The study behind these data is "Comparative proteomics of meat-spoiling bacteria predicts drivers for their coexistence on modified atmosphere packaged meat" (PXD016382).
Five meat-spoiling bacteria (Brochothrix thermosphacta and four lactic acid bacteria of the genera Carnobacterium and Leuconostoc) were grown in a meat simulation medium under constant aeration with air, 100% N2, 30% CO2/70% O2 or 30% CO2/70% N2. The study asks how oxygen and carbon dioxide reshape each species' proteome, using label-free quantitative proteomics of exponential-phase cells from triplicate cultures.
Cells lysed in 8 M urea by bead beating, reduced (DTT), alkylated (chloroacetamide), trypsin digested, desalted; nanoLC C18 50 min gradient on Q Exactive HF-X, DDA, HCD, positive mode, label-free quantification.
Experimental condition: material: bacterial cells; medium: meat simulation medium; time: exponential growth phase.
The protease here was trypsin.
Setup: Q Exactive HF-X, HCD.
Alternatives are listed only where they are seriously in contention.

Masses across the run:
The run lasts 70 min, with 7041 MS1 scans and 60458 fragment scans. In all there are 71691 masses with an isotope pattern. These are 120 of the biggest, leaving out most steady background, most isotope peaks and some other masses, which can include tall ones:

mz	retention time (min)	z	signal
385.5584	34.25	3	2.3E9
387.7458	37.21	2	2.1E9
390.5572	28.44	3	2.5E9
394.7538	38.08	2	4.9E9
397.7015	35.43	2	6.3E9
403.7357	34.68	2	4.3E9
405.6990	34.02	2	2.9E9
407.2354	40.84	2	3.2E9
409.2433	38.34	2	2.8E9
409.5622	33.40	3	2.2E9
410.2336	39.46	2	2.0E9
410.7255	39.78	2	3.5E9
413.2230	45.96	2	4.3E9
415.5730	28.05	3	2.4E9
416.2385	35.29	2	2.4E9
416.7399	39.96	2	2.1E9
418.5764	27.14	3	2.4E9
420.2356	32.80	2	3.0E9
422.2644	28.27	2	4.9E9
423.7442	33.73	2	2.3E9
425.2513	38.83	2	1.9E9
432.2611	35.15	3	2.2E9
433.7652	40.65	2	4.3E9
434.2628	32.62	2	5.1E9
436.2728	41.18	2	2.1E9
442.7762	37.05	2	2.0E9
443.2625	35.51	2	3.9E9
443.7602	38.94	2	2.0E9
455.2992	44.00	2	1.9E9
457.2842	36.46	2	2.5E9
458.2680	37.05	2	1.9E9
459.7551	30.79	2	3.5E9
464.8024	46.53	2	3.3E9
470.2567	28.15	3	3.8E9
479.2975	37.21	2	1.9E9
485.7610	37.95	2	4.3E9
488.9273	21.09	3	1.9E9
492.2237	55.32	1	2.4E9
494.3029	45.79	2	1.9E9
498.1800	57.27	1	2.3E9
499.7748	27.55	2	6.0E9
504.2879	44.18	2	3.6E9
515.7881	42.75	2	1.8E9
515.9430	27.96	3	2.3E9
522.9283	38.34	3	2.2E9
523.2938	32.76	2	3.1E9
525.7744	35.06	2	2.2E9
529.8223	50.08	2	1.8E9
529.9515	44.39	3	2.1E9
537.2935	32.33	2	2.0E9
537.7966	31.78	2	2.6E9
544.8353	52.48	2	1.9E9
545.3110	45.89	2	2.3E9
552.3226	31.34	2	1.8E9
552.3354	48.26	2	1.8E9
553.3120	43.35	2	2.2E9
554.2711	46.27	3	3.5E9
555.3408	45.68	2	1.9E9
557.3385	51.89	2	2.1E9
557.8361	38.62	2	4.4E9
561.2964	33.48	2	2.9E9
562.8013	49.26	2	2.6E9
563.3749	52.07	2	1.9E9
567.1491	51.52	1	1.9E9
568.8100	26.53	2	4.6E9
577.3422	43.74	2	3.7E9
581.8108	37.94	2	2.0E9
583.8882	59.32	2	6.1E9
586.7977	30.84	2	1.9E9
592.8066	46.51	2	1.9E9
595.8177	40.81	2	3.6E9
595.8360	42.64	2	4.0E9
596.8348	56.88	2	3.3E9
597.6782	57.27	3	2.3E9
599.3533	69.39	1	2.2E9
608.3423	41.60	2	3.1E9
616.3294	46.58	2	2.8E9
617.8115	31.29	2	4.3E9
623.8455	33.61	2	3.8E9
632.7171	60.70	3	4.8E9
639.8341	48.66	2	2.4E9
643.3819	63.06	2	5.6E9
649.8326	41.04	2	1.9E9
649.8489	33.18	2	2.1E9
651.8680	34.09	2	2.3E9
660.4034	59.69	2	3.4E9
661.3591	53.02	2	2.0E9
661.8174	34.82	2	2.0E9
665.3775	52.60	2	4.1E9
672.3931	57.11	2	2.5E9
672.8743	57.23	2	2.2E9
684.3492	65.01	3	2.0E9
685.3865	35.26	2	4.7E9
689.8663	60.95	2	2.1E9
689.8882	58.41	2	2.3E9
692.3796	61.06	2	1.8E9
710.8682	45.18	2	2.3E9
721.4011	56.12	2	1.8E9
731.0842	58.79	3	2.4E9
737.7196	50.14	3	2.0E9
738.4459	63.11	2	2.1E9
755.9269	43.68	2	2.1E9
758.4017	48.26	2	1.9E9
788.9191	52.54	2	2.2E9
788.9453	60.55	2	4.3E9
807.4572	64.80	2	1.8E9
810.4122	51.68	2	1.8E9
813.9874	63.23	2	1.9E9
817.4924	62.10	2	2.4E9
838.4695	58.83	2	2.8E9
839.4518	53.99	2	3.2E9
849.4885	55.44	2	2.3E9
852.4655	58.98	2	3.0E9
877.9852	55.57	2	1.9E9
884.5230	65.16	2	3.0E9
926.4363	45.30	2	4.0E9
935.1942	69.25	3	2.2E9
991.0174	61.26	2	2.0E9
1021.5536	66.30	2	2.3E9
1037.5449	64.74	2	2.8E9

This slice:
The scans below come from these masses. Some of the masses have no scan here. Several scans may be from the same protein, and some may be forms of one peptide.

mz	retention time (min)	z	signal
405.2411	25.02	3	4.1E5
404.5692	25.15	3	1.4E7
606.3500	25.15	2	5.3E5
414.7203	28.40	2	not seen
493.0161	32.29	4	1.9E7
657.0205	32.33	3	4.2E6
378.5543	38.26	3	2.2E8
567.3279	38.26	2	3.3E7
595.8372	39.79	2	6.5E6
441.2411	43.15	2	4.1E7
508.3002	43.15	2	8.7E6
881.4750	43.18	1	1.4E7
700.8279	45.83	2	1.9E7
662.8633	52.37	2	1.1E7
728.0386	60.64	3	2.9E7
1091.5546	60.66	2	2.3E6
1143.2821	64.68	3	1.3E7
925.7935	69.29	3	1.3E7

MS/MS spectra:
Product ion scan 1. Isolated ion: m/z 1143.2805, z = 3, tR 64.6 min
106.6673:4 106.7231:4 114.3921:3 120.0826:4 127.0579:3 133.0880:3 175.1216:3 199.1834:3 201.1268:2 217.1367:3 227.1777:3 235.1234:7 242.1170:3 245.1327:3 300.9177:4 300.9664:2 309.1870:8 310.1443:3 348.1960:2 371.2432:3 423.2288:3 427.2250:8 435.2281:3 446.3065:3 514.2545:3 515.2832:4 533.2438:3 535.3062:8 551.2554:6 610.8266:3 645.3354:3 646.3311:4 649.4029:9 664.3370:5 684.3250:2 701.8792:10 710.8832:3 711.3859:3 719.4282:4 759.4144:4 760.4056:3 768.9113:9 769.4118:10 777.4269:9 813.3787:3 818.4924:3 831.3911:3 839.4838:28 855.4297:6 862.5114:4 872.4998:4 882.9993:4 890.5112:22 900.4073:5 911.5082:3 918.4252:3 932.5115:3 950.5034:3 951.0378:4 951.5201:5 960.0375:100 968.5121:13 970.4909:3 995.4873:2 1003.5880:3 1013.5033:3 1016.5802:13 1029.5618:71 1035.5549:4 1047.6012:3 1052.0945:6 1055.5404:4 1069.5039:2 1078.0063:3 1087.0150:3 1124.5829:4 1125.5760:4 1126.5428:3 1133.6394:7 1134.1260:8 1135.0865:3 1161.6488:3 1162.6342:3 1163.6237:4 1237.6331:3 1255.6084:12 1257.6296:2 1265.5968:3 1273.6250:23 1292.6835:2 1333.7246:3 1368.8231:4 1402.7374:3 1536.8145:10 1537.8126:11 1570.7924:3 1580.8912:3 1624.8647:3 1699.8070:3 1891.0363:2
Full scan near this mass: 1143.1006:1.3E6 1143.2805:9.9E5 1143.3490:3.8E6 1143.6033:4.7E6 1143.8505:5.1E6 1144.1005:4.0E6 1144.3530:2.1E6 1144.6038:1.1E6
Candidate sequences:
- ILTDIGHEGVQGLSLLGGEPFMNTQVC(cam)LSLVK via the M+2 peak, strong, 90%
Peak identities:
| m/z | ion |
|---|---|
| 120.08 | immonium F |
| 199.18 | a2 |
| 227.18 | b2 |
| 446.31 | y4 |
| 610.83 | b12++ |
| 701.88 | b14-H2O++ |
| 710.88 | b14++ |
| 711.39 | y12-H2O++ |
| 719.43 | y6 |
| 760.41 | y13-NH3++ |
| 768.91 | y13++ |
| 769.41 | y13++ 13C |
| 818.49 | y7 |
| 1035.55 | b10 |
| 1047.60 | y9 |
| 1124.58 | b22-NH3++ |
| 1161.65 | y10 |
| 1163.62 | b11 |
| 1292.68 | y11 |
| 1333.72 | b13 |
| 1402.74 | b14-H2O |
| 1536.81 | y13 |
| 1537.81 | y13 13C |

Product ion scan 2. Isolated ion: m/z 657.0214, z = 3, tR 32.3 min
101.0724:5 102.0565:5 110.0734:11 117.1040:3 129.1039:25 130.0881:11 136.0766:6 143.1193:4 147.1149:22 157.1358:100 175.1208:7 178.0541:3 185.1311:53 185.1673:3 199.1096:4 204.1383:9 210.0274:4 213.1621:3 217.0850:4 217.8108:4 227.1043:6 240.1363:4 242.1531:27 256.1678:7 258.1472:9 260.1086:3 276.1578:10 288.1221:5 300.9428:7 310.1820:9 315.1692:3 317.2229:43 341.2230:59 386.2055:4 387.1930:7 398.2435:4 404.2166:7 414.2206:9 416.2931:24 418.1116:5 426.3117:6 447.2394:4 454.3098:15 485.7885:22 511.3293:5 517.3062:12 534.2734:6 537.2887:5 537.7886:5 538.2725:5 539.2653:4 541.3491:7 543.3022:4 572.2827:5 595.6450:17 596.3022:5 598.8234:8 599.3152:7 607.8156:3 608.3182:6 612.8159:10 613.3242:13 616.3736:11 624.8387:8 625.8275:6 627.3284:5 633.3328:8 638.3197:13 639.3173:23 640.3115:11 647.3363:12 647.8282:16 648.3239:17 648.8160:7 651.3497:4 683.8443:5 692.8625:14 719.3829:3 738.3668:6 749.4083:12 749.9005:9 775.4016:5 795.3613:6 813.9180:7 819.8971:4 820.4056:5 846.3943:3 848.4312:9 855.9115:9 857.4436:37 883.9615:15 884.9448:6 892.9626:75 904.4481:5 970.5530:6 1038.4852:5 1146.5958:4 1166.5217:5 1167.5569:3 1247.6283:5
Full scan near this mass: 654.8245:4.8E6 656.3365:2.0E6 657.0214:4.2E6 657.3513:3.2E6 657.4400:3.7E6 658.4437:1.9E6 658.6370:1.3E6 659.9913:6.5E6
Candidate sequences:
- ALASELHTNKEQLSHYK, very strong, 99%
Peak identities:
| m/z | ion |
|---|---|
| 101.07 | immonium Q |
| 102.06 | immonium E |
| 110.07 | immonium H |
| 129.10 | y1-H2O |
| 130.09 | y1-NH3 |
| 136.08 | immonium Y |
| 147.11 | y1 |
| 157.14 | a2 |
| 185.13 | b2 |
| 256.17 | b3 |
| 288.12 | internal-ASE |
| 310.18 | y2 |
| 386.21 | internal-KEQ |
| 447.24 | y3 |
| 534.27 | y4 |
| 595.65 | y15+++ |
| 651.35 | precursor-NH3+++ |
| 683.84 | y11-H2O++ |
| 692.86 | y11++ |
| 749.41 | y12++ |
| 813.92 | y13++ |
| 848.43 | y14-H2O++ |
| 857.44 | y14++ |
| 883.96 | y15-H2O++ |
| 892.96 | y15++ |
| 904.45 | y7 |
| 1146.60 | y9 |
| 1247.63 | y10 |

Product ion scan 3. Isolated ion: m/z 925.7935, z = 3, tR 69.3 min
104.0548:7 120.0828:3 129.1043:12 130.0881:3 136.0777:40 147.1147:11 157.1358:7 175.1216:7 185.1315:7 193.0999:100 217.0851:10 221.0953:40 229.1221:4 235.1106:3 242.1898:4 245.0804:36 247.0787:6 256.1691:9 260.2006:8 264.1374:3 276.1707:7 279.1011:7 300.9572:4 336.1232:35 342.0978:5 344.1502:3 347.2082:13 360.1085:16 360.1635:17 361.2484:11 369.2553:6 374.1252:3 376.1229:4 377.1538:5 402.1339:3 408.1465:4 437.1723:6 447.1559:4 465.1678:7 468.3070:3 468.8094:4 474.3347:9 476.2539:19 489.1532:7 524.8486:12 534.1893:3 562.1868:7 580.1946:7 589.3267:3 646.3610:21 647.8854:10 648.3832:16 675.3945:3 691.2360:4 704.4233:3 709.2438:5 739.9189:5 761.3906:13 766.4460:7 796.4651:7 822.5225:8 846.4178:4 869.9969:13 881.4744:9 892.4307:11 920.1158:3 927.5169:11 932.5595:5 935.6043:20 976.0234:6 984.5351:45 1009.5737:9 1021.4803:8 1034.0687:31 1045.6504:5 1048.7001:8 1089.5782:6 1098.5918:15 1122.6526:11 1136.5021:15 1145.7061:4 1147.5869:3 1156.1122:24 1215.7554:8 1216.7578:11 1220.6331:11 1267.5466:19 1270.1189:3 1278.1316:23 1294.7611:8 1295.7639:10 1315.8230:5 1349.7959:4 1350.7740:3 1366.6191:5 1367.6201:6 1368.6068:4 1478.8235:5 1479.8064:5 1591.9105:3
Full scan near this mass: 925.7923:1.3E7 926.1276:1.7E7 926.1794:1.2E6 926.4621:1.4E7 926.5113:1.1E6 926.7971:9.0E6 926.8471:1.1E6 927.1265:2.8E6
Candidate sequences:
- GYDEDEVNDFLEQVIKDYELTIK, very strong, 99%
Peak identities:
| m/z | ion |
|---|---|
| 120.08 | immonium F |
| 129.10 | y1-H2O |
| 130.09 | y1-NH3 |
| 136.08 | immonium Y |
| 147.11 | y1 |
| 193.10 | a2 |
| 217.09 | internal-DE-CO |
| 221.10 | b2 |
| 229.12 | internal-EV |
| 242.19 | y2-H2O |
| 245.08 | internal-DE |
| 260.20 | y2 |
| 279.10 | internal-YD |
| 336.12 | b3 |
| 342.10 | internal-DED-H2O |
| 344.15 | internal-DEV |
| 360.11 | internal-DED |
| 361.25 | y3 |
| 374.13 | internal-EDE |
| 377.15 | internal-NDF |
| 408.15 | internal-YDE |
| 437.17 | a4 |
| 447.16 | b4-H2O |
| 465.17 | b4 |
| 474.33 | y4 |
| 489.15 | internal-DEDE |
| 562.19 | b5-H2O |
| 580.19 | b5 |
| 675.39 | y11++ |
| 691.24 | b6-H2O |
| 709.24 | b6 |
| 739.92 | y12++ |
| 766.45 | y6 |
| 796.47 | y13++ |
| 870.00 | y14++ |
| 881.47 | y7 |
| 920.12 | precursor-NH3+++ |
| 927.52 | y15++ |
| 976.02 | y16-NH3++ |
| 984.54 | y16++ |
| 1009.57 | y8 |
| 1034.07 | y17++ |
| 1089.58 | y18-H2O++ |
| 1098.59 | y18++ |
| 1122.65 | y9 |
| 1147.59 | y19-NH3++ |
| 1156.11 | y19++ |
| 1220.63 | y20++ |
| 1278.13 | y21++ |
| 1349.80 | y11 |
| 1478.82 | y12 |
| 1591.91 | y13 |

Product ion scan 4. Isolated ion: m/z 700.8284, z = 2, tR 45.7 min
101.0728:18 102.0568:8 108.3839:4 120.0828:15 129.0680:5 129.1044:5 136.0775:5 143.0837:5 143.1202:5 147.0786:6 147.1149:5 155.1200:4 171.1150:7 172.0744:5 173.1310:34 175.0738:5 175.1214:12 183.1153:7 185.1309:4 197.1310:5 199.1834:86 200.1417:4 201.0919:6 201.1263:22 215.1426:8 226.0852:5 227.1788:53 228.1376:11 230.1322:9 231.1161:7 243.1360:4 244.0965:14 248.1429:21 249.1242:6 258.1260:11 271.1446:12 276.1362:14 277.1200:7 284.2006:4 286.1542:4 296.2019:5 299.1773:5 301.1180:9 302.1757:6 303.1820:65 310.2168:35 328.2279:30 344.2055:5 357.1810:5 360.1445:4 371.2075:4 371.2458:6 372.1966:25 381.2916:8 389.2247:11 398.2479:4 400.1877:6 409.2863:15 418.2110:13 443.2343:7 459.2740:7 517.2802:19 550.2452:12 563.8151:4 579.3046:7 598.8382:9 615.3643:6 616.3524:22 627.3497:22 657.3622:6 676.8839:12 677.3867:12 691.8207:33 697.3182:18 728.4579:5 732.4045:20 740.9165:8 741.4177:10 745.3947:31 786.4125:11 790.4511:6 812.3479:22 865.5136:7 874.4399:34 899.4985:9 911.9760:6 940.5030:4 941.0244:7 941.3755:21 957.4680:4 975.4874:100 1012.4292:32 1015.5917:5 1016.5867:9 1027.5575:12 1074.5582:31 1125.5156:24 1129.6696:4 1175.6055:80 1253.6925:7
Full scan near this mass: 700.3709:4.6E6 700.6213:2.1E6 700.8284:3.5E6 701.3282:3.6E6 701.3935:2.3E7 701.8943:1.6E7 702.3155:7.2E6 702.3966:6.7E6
Candidate sequences:
- QFLAEDFSC(cam)QR, very strong, 99%
Peak identities:
| m/z | ion |
|---|---|
| 101.07 | a1 |
| 102.06 | immonium E |
| 120.08 | immonium F |
| 175.12 | y1 |
| 248.14 | a2 |
| 258.13 | b2-H2O |
| 276.14 | b2 |
| 286.15 | y2-NH3 |
| 303.18 | y2 |
| 372.20 | b3-NH3 |
| 389.22 | b3 |
| 443.23 | b4-NH3 |
| 550.25 | y4 |
| 691.82 | precursor-H2O++ |
| 697.32 | y5 |
| 812.35 | y6 |
| 1012.43 | y8 |
| 1125.52 | y9 |

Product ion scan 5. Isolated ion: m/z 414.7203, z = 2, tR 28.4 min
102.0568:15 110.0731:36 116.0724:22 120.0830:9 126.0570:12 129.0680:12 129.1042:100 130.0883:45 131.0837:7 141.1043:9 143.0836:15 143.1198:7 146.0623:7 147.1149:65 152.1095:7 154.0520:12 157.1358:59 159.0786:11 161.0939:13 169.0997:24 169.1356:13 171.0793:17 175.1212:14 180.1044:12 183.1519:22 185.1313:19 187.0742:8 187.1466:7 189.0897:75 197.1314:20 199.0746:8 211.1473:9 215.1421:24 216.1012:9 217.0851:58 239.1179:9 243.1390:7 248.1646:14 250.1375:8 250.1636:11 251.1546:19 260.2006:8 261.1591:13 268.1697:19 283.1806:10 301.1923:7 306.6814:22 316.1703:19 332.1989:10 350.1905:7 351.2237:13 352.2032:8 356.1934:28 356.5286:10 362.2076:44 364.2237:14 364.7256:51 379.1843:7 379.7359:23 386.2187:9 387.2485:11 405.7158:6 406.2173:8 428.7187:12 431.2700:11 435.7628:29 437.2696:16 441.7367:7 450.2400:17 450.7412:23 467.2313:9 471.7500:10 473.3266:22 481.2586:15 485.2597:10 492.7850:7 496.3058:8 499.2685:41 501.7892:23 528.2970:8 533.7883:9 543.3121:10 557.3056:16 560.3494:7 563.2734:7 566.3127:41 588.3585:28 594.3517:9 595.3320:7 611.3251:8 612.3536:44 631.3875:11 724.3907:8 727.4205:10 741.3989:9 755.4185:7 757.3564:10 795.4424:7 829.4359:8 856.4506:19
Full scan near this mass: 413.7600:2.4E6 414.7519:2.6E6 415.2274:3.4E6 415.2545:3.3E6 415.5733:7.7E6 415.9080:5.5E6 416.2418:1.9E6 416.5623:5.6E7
Candidate sequences:
- SELHTNK, very strong, 99%
Peak identities:
| m/z | ion |
|---|---|
| 102.06 | immonium E |
| 110.07 | immonium H |
| 129.10 | y1-H2O |
| 130.09 | y1-NH3 |
| 147.11 | y1 |
| 189.09 | a2 |
| 199.07 | b2-H2O |
| 217.09 | b2 |
| 250.14 | y4++ |
| 261.16 | y2 |
| 306.68 | y5++ |
| 352.20 | internal-LHT |
| 362.21 | y3 |
| 405.72 | precursor-H2O++ |
| 467.23 | b4 |
| 481.26 | y4-H2O |
| 499.27 | y4 |
| 595.33 | y5-NH3 |
| 612.35 | y5 |
| 741.40 | y6 |

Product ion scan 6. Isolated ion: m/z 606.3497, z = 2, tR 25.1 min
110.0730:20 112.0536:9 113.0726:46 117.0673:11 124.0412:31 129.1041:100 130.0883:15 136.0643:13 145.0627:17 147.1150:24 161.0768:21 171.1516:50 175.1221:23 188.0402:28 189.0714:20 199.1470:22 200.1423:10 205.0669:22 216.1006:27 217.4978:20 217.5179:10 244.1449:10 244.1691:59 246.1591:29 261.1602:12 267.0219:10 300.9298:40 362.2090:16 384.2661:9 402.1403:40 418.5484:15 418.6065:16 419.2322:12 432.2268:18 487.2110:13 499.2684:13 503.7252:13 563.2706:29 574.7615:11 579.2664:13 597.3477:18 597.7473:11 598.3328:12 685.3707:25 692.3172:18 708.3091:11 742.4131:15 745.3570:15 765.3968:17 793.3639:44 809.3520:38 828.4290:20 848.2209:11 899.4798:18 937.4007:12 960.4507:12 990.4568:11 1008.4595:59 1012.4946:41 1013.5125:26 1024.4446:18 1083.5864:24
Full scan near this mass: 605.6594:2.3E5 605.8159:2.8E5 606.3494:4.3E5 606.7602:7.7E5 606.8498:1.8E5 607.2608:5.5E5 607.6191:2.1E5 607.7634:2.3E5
Against scan 5, this peptide measures about 383.26 Da heavier. Shared peaks include scan 5's y1, y2, y3 and y4.
Candidate sequences:
- KALASELHTNK, strong, 90%
Peak identities:
| m/z | ion |
|---|---|
| 110.07 | immonium H |
| 129.10 | y1-H2O |
| 130.09 | y1-NH3 |
| 147.12 | y1 |
| 200.14 | b2 |
| 261.16 | y2 |
| 362.21 | y3 |
| 384.27 | b4 |
| 499.27 | y4 |
| 597.35 | precursor-H2O++ |
| 828.43 | y7 |
| 899.48 | y8 |
| 1083.59 | y10 |
Probably mixed in: GM(ox)SQTEMQER, 2+, precursor 606.76. Ions: y1 175.12, b2 205.07, y3 432.23, y4 563.27, y5 692.32, y6 793.36, y8 1008.46

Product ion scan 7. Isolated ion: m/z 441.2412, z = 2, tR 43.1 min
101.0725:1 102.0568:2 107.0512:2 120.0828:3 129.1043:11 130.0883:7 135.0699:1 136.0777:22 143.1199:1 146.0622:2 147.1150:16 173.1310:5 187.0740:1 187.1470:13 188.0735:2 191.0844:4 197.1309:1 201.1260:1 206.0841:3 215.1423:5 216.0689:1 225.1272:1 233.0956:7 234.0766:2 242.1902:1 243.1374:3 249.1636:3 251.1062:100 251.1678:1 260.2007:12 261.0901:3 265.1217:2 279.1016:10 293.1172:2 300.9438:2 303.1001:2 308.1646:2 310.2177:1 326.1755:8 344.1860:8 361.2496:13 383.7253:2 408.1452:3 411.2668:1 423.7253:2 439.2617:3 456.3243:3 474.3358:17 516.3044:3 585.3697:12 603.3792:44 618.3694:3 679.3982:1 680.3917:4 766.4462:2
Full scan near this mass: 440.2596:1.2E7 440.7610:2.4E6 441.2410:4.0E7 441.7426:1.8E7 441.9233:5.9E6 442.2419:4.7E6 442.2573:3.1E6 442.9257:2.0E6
Compared with scan 3, this peptide measures about 1893.89 Da lighter. The peaks in common include scan 3's y1, y2, y3, y4 and y6.
Candidate sequences:
- DYELTIK, very strong, 99%
Peak identities:
| m/z | ion |
|---|---|
| 102.06 | immonium E |
| 129.10 | y1-H2O |
| 130.09 | y1-NH3 |
| 136.08 | immonium Y |
| 147.12 | y1 |
| 187.15 | internal-LT-CO |
| 197.13 | internal-LT-H2O |
| 215.14 | internal-LT |
| 225.13 | internal-EL-H2O |
| 242.19 | y2-H2O |
| 243.14 | internal-EL |
| 251.11 | a2 |
| 260.20 | y2 |
| 261.09 | b2-H2O |
| 265.12 | internal-YE-CO |
| 279.10 | b2 |
| 293.12 | internal-YE |
| 326.18 | internal-ELT-H2O |
| 344.19 | internal-ELT |
| 361.25 | y3 |
| 383.73 | y6++ |
| 408.15 | b3 |
| 456.32 | y4-H2O |
| 474.34 | y4 |
| 585.37 | y5-H2O |
| 603.38 | y5 |
| 766.45 | y6 |

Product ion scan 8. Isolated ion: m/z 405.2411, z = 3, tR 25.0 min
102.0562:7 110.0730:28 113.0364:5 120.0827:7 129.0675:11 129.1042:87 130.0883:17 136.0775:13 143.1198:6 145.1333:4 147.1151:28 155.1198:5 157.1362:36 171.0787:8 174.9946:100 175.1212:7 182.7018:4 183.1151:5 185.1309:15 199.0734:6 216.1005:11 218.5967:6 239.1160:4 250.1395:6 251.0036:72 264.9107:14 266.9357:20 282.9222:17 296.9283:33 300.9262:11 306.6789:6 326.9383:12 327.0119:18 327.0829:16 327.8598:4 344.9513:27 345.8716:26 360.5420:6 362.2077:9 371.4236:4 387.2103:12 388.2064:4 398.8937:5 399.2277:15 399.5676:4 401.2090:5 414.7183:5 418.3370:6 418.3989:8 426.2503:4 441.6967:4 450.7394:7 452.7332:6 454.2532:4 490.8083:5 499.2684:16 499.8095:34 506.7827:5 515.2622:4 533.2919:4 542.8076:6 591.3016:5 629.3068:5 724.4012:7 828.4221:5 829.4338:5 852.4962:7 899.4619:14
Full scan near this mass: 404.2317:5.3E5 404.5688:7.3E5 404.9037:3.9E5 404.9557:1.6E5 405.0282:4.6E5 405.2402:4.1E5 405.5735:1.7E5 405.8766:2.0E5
Candidate sequences:
- KALASELHTNK via the M+2 peak, strong, 90%
Peak identities:
| m/z | ion |
|---|---|
| 102.06 | immonium E |
| 110.07 | immonium H |
| 129.10 | y1-H2O |
| 130.09 | y1-NH3 |
| 147.12 | y1 |
| 183.12 | b2-NH3 |
| 250.14 | y4++ |
| 306.68 | y5++ |
| 362.21 | y3 |
| 398.89 | precursor-NH3+++ |
| 399.23 | precursor-NH3+++ 13C |
| 414.72 | y7++ |
| 499.27 | y4 |
| 506.78 | y9++ |
| 533.29 | b10++ |
| 828.42 | y7 |
| 899.46 | y8 |

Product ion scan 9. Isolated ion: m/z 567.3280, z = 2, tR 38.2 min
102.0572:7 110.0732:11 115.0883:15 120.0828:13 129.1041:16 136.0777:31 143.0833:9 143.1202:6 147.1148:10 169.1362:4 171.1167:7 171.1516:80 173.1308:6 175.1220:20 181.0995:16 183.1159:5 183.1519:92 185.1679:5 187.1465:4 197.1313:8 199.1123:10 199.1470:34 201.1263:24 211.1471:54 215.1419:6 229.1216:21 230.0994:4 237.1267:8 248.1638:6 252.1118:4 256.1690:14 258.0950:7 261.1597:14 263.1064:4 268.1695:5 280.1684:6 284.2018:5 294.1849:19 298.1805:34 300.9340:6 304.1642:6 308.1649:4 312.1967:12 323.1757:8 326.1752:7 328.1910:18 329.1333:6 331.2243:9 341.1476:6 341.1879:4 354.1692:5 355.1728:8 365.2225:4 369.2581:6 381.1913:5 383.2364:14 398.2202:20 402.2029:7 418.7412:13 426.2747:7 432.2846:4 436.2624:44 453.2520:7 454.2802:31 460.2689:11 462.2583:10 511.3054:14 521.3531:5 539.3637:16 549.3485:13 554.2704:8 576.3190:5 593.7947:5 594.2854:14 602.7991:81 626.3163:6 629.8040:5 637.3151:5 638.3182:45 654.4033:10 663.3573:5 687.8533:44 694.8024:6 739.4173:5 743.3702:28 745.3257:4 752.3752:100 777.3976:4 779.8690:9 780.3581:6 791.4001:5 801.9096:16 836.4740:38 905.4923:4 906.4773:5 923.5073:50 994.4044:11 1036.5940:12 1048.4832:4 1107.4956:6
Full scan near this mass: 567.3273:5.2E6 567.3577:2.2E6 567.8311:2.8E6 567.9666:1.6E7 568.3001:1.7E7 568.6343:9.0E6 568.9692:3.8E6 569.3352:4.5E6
Candidate sequences:
- PLSPLDIHNK, very strong, 99%
Peak identities:
| m/z | ion |
|---|---|
| 110.07 | immonium H |
| 129.10 | y1-H2O |
| 147.11 | y1 |
| 183.15 | a2 |
| 211.15 | b2 |
| 261.16 | y2 |
| 280.17 | b3-H2O |
| 298.18 | b3 |
| 326.18 | internal-PLD |
| 381.19 | y3-NH3 |
| 398.22 | y3 |
| 418.74 | y7++ |
| 453.25 | y8-H2O++ |
| 462.26 | y8++ |
| 511.31 | y4 |
| 576.32 | internal-PLDIH |
| 739.42 | y6 |
| 836.47 | y7 |
| 905.49 | y8-H2O |
| 906.48 | y8-NH3 |
| 923.51 | y8 |
| 1036.59 | y9 |

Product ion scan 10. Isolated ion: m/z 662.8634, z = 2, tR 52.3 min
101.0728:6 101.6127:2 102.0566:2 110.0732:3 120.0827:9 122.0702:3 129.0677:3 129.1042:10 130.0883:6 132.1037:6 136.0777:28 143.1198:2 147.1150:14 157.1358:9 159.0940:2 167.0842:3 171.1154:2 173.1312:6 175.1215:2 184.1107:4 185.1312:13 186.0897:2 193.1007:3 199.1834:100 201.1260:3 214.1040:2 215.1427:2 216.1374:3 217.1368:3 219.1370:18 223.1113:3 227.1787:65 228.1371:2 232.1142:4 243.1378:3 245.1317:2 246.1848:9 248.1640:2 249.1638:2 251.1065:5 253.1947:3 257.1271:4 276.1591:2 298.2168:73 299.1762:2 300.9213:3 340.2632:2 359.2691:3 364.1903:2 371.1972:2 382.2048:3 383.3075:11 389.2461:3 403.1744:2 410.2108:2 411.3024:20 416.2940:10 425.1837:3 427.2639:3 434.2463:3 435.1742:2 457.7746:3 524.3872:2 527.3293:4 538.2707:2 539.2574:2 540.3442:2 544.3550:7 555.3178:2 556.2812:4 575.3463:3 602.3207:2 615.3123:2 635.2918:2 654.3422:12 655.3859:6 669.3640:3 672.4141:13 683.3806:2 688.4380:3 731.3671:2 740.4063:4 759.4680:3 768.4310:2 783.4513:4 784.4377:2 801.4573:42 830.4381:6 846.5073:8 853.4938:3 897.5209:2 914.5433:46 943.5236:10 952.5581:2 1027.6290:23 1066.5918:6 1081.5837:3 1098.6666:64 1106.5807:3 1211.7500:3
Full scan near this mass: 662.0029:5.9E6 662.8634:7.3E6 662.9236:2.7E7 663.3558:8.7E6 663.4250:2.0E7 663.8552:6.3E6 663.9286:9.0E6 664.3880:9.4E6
Candidate sequences:
- SKISGEEVLYSI, strong, 90%
Peak identities:
| m/z | ion |
|---|---|
| 102.06 | immonium E |
| 132.10 | y1 |
| 136.08 | immonium Y |
| 201.13 | y2-H2O |
| 216.14 | b2 |
| 219.14 | y2 |
| 364.19 | y3-H2O |
| 382.20 | y3 |
| 602.32 | b6 |
| 731.37 | b7 |
| 830.44 | b8 |
| 943.52 | b9 |
| 1106.58 | b10 |
Probably mixed in: IIALIEQQGIVK, 2+, precursor 662.92. Ions: y1 147.12, b2 227.18, y2 246.18, b3 298.22, y3 359.27, b4 411.30, y4 416.29, b5 524.39, y5 544.36, y6 672.41, y7 801.46, y8 914.54, y9 1027.63, y10 1098.67, y11 1211.75

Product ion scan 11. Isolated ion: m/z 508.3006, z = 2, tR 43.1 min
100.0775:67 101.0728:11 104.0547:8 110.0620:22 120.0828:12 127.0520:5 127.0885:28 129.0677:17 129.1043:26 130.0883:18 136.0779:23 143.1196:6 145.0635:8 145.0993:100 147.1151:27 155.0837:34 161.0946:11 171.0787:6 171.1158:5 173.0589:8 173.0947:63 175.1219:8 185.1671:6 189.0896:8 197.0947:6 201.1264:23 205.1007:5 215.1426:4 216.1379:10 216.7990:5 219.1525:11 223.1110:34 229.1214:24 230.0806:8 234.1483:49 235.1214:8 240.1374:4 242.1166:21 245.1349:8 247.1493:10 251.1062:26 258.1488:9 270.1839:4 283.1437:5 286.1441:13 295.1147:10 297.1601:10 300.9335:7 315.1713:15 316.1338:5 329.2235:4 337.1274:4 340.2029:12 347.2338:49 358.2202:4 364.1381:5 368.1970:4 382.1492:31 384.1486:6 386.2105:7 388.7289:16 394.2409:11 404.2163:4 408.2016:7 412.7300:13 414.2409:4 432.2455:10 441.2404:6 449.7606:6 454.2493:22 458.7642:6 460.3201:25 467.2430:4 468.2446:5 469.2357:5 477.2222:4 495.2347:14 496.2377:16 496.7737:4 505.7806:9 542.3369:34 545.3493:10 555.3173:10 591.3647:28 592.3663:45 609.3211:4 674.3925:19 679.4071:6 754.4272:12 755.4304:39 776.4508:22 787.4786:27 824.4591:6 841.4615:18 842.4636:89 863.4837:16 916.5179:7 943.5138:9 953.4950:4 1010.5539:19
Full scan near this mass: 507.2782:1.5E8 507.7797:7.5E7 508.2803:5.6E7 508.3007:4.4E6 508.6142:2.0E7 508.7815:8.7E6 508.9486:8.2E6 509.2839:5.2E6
Candidate sequences:
- VEIEELKR, moderate, 65%
Peak identities:
| m/z | ion |
|---|---|
| 175.12 | y1 |
| 201.13 | a2 |
| 229.12 | b2 |
| 394.24 | y6++ |
| 412.73 | b7-NH3++ |
| 449.76 | y7-H2O++ |
| 458.76 | y7++ |
| 545.35 | y4 |
| 674.39 | y5 |
| 787.48 | y6 |
| 824.46 | b7-NH3 |
| 916.52 | y7 |

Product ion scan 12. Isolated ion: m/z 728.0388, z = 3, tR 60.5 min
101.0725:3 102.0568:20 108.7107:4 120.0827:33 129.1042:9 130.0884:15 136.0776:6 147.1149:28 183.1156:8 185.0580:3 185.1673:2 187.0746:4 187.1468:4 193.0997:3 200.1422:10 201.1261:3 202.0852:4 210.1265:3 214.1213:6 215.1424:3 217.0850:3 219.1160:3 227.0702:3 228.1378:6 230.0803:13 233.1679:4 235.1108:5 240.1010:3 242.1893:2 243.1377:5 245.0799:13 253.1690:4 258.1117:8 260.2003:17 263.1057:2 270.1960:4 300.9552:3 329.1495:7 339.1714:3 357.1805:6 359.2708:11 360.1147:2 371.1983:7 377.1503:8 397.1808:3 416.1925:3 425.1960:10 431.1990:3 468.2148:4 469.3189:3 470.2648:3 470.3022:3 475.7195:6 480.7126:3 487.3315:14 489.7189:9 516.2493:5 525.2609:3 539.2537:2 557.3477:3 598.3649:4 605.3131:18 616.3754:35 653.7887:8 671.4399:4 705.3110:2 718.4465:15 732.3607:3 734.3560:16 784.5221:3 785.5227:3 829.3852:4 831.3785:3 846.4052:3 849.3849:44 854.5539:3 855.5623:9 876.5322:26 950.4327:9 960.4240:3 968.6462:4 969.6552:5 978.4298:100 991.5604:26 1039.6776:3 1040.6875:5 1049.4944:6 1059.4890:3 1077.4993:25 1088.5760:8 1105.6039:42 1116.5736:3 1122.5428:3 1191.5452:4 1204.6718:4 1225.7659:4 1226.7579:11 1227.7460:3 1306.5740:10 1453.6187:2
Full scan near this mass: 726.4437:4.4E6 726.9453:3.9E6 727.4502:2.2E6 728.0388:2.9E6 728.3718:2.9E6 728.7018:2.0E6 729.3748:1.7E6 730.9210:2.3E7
Candidate sequences:
- LRGYDEDEVNDFLEQVIK, very strong, 99%
Peak identities:
| m/z | ion |
|---|---|
| 101.07 | immonium Q |
| 102.06 | immonium E |
| 120.08 | immonium F |
| 129.10 | y1-H2O |
| 130.09 | y1-NH3 |
| 136.08 | immonium Y |
| 147.11 | y1 |
| 200.14 | internal-QV-CO |
| 202.09 | internal-ND-CO |
| 214.12 | internal-VN |
| 215.14 | internal-LE-CO |
| 217.09 | internal-DE-CO |
| 227.07 | internal-DE-H2O |
| 228.14 | internal-QV |
| 230.08 | internal-ND |
| 235.11 | internal-DF-CO |
| 240.10 | internal-EQ-H2O |
| 242.19 | y2-H2O |
| 243.14 | internal-LE |
| 245.08 | internal-DE |
| 253.17 | b2-NH3 |
| 258.11 | internal-EQ |
| 260.20 | y2 |
| 263.11 | internal-DF |
| 270.20 | b2 |
| 329.15 | internal-VND |
| 339.17 | internal-EQV-H2O |
| 357.18 | internal-EQV |
| 359.27 | y3 |
| 371.20 | internal-LEQ |
| 377.15 | internal-NDF |
| 416.19 | b7-H2O++ |
| 425.20 | b7++ |
| 469.32 | y4-H2O |
| 470.26 | internal-LEQV |
| 470.30 | y4-NH3 |
| 480.71 | b8-H2O++ |
| 487.33 | y4 |
| 489.72 | b8++ |
| 539.25 | b9++ |
| 598.36 | y5-H2O |
| 605.31 | b5 |
| 616.38 | y5 |
| 653.79 | b11++ |
| 734.36 | b6 |
| 831.38 | b7-H2O |
| 849.38 | b7 |
| 876.53 | y7 |
| 950.43 | a8 |
| 960.42 | b8-H2O |
| 978.43 | b8 |
| 991.56 | y8 |
| 1059.49 | b9-H2O |
| 1077.50 | b9 |
| 1088.58 | y9-NH3 |
| 1105.60 | y9 |
| 1191.55 | b10 |
| 1204.67 | y10 |
| 1306.57 | b11 |

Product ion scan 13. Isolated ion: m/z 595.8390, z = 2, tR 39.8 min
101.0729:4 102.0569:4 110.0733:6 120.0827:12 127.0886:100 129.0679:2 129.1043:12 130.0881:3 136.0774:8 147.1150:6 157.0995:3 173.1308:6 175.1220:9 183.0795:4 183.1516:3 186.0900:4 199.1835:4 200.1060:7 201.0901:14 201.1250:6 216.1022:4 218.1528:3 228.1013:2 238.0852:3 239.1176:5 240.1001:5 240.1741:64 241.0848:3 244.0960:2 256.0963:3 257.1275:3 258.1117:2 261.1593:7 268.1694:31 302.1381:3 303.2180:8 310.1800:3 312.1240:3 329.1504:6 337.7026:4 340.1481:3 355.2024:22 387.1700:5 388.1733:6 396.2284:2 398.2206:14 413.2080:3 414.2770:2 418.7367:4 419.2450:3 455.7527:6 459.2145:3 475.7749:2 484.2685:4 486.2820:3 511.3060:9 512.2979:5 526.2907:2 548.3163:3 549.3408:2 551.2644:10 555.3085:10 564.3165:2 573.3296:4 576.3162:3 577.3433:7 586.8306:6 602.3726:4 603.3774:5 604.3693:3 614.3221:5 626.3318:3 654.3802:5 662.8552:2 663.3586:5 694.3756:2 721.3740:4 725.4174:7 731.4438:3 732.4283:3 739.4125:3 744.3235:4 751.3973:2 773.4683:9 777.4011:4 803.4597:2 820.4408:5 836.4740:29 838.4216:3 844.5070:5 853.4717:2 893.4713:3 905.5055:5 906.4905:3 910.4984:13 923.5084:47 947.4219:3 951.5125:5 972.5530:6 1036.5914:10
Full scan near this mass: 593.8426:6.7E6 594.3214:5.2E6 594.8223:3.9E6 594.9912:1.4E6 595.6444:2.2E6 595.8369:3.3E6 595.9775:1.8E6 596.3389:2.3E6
Relative to scan 9, the neutral mass is about 57.02 Da heavier. Recurring here: scan 9's y1, y2, y3, y4, y7, y7++, y8 and y9. Shifted by that mass: that scan's b2 to 268.17, b3 to 355.20.
Candidate sequences:
- (cam)-PLSPLDIHNK, strong, 85%
Peak identities:
| m/z | ion |
|---|---|
| 110.07 | immonium H |
| 127.09 | a1 |
| 129.10 | y1-H2O |
| 130.09 | y1-NH3 |
| 147.12 | y1 |
| 173.13 | internal-LS-CO |
| 201.13 | internal-LS |
| 240.17 | a2 |
| 261.16 | y2 |
| 268.17 | b2 |
| 355.20 | b3 |
| 398.22 | y3 |
| 413.21 | internal-SPLD |
| 418.74 | y7++ |
| 511.31 | y4 |
| 586.83 | precursor-H2O++ |
| 626.33 | y5 |
| 836.47 | y7 |
| 923.51 | y8 |
| 1036.59 | y9 |

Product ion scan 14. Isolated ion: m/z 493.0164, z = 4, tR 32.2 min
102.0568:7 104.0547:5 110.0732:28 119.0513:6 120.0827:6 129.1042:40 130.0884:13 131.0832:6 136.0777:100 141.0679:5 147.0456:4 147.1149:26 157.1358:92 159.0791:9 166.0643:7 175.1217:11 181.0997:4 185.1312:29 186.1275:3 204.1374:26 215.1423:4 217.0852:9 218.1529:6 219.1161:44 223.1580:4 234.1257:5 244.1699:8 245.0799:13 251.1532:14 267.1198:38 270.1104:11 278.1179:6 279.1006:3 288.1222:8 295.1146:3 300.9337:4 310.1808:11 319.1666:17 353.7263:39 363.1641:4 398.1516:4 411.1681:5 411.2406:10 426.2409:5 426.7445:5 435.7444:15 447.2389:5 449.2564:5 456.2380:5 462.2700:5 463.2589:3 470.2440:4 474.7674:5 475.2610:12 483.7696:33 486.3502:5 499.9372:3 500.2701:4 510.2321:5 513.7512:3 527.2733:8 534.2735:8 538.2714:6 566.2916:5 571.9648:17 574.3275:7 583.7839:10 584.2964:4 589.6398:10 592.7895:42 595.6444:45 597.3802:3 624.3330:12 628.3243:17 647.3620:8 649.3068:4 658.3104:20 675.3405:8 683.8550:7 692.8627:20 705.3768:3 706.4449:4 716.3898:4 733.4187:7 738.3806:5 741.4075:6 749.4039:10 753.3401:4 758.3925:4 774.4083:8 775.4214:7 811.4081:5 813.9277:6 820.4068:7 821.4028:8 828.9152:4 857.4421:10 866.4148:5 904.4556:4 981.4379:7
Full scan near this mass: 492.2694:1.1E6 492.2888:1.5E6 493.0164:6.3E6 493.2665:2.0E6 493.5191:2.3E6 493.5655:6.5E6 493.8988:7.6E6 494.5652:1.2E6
The same neutral mass as scan 2, in a different charge state and at about the same time. Recurring here: scan 2's y2, y3, y4, y11++, y12++, y13++, y14++ and y15+++.
Candidate sequences:
- ALASELHTNKEQLSHYK, very strong, 99%
Peak identities:
| m/z | ion |
|---|---|
| 102.06 | immonium E |
| 110.07 | immonium H |
| 129.10 | y1-H2O |
| 130.09 | y1-NH3 |
| 136.08 | immonium Y |
| 147.11 | y1 |
| 157.14 | a2 |
| 185.13 | b2 |
| 270.11 | internal-ASE-H2O |
| 288.12 | internal-ASE |
| 310.18 | y2 |
| 447.24 | y3 |
| 499.94 | y12+++ |
| 500.27 | y12+++ 13C |
| 534.27 | y4 |
| 571.96 | y14+++ |
| 595.64 | y15+++ |
| 624.33 | y10++ |
| 647.36 | y5 |
| 683.86 | y11-H2O++ |
| 692.86 | y11++ |
| 749.40 | y12++ |
| 758.39 | y6-NH3 |
| 775.42 | y6 |
| 813.93 | y13++ |
| 857.44 | y14++ |

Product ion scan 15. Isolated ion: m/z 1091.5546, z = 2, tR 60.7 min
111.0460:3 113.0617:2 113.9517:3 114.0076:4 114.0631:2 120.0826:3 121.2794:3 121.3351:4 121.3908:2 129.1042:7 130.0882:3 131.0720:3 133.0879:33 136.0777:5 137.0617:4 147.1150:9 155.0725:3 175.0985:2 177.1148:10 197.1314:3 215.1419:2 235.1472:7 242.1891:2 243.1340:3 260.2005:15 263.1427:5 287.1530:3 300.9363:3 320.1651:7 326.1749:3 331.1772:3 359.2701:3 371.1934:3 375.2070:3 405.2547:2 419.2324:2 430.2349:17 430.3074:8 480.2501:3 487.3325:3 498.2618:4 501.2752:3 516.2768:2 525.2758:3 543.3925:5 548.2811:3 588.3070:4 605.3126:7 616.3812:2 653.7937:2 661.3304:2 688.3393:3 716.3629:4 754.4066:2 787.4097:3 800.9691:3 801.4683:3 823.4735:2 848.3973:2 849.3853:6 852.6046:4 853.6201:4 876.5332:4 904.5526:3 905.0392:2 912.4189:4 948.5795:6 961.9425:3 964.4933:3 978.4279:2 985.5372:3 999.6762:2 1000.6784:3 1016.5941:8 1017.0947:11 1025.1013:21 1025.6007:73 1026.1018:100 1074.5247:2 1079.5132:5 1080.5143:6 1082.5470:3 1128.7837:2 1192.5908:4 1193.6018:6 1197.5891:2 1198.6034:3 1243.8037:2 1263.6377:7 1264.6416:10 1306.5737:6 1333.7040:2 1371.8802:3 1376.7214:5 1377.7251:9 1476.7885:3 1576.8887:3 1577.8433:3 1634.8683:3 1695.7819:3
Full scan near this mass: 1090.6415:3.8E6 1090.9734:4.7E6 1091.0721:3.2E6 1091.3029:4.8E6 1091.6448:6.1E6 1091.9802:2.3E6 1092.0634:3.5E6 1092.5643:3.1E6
Same neutral mass as scan 12, in a different charge state and at about the same time. Recurring here: scan 12's b11, b11++, y1, y2, y3, y4, y5 and y7.
Candidate sequences:
- LRGYDEDEVNDFLEQVIK, strong, 90%
Peak identities:
| m/z | ion |
|---|---|
| 120.08 | immonium F |
| 129.10 | y1-H2O |
| 130.09 | y1-NH3 |
| 136.08 | immonium Y |
| 147.12 | y1 |
| 242.19 | y2-H2O |
| 260.20 | y2 |
| 359.27 | y3 |
| 487.33 | y4 |
| 605.31 | b5 |
| 616.38 | y5 |
| 653.79 | b11++ |
| 716.36 | y12-NH3++ |
| 848.40 | b14++ |
| 849.39 | b7 |
| 876.53 | y7 |
| 912.42 | b15++ |
| 978.43 | b8 |
| 1082.55 | precursor-H2O++ |
| 1306.57 | b11 |
| 1333.70 | y11 |
| 1695.78 | b14 |
Probably mixed in: YVGLDGTVIAIDTFGASAPGEK, 2+, precursor 1091.07. Ions: b2 263.14, b3 320.17, y4 430.23, y5 501.28, b5 548.28, y6 588.31, y10 964.49, y11 1079.51, y13 1263.64, y14 1376.72

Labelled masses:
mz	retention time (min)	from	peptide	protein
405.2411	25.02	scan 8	KALASELHTNK via the M+2 peak	Septum formation initiator (A0A1D2KQ02)
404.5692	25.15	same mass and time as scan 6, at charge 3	KALASELHTNK	Septum formation initiator (A0A1D2KQ02)
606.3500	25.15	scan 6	KALASELHTNK	Septum formation initiator (A0A1D2KQ02)
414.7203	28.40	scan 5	SELHTNK	Septum formation initiator (A0A1D2KQ02)
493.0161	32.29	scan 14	ALASELHTNKEQLSHYK	Septum formation initiator (A0A1D2KQ02)
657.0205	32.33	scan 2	ALASELHTNKEQLSHYK	Septum formation initiator (A0A1D2KQ02)
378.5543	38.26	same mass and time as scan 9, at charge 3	PLSPLDIHNK	Septum formation initiator (A0A1D2KQ02)
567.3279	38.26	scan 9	PLSPLDIHNK	Septum formation initiator (A0A1D2KQ02)
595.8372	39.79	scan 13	(cam)-PLSPLDIHNK	Septum formation initiator (A0A1D2KQ02)
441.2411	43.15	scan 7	DYELTIK	Septum formation initiator (A0A1D2KQ02)
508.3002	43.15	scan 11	VEIEELKR (uncertain)	Septum formation initiator (A0A1D2KQ02), if the peptide is right
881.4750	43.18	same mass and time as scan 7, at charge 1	DYELTIK	Septum formation initiator (A0A1D2KQ02)
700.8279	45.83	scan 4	QFLAEDFSC(cam)QR	nrdG
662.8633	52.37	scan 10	SKISGEEVLYSI	nrdG
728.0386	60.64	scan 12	LRGYDEDEVNDFLEQVIK	Septum formation initiator (A0A1D2KQ02)
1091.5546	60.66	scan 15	LRGYDEDEVNDFLEQVIK	Septum formation initiator (A0A1D2KQ02)
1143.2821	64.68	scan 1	ILTDIGHEGVQGLSLLGGEPFMNTQVC(cam)LSLVK via the M+2 peak	nrdG
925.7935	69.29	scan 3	GYDEDEVNDFLEQVIKDYELTIK	Septum formation initiator (A0A1D2KQ02)

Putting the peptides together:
- Scans 1, 4 and 10: 3 peptides of Anaerobic ribonucleoside-triphosphate reductase-activating protein (nrdG, A0A1D2LJR9). These scans cover residues 8-18, 71-102 and 172-183 of its 183 residues.
- Scans 2, 3, 5, 6, 7, 8, 9, 12, 13, 14 and 15: 7 peptides of Septum formation initiator (CNY62_02145, A0A1D2KQ02). These scans cover residues 2-11, 17-41 and 44-61 of its 200 residues. Scan 11 may belong here too.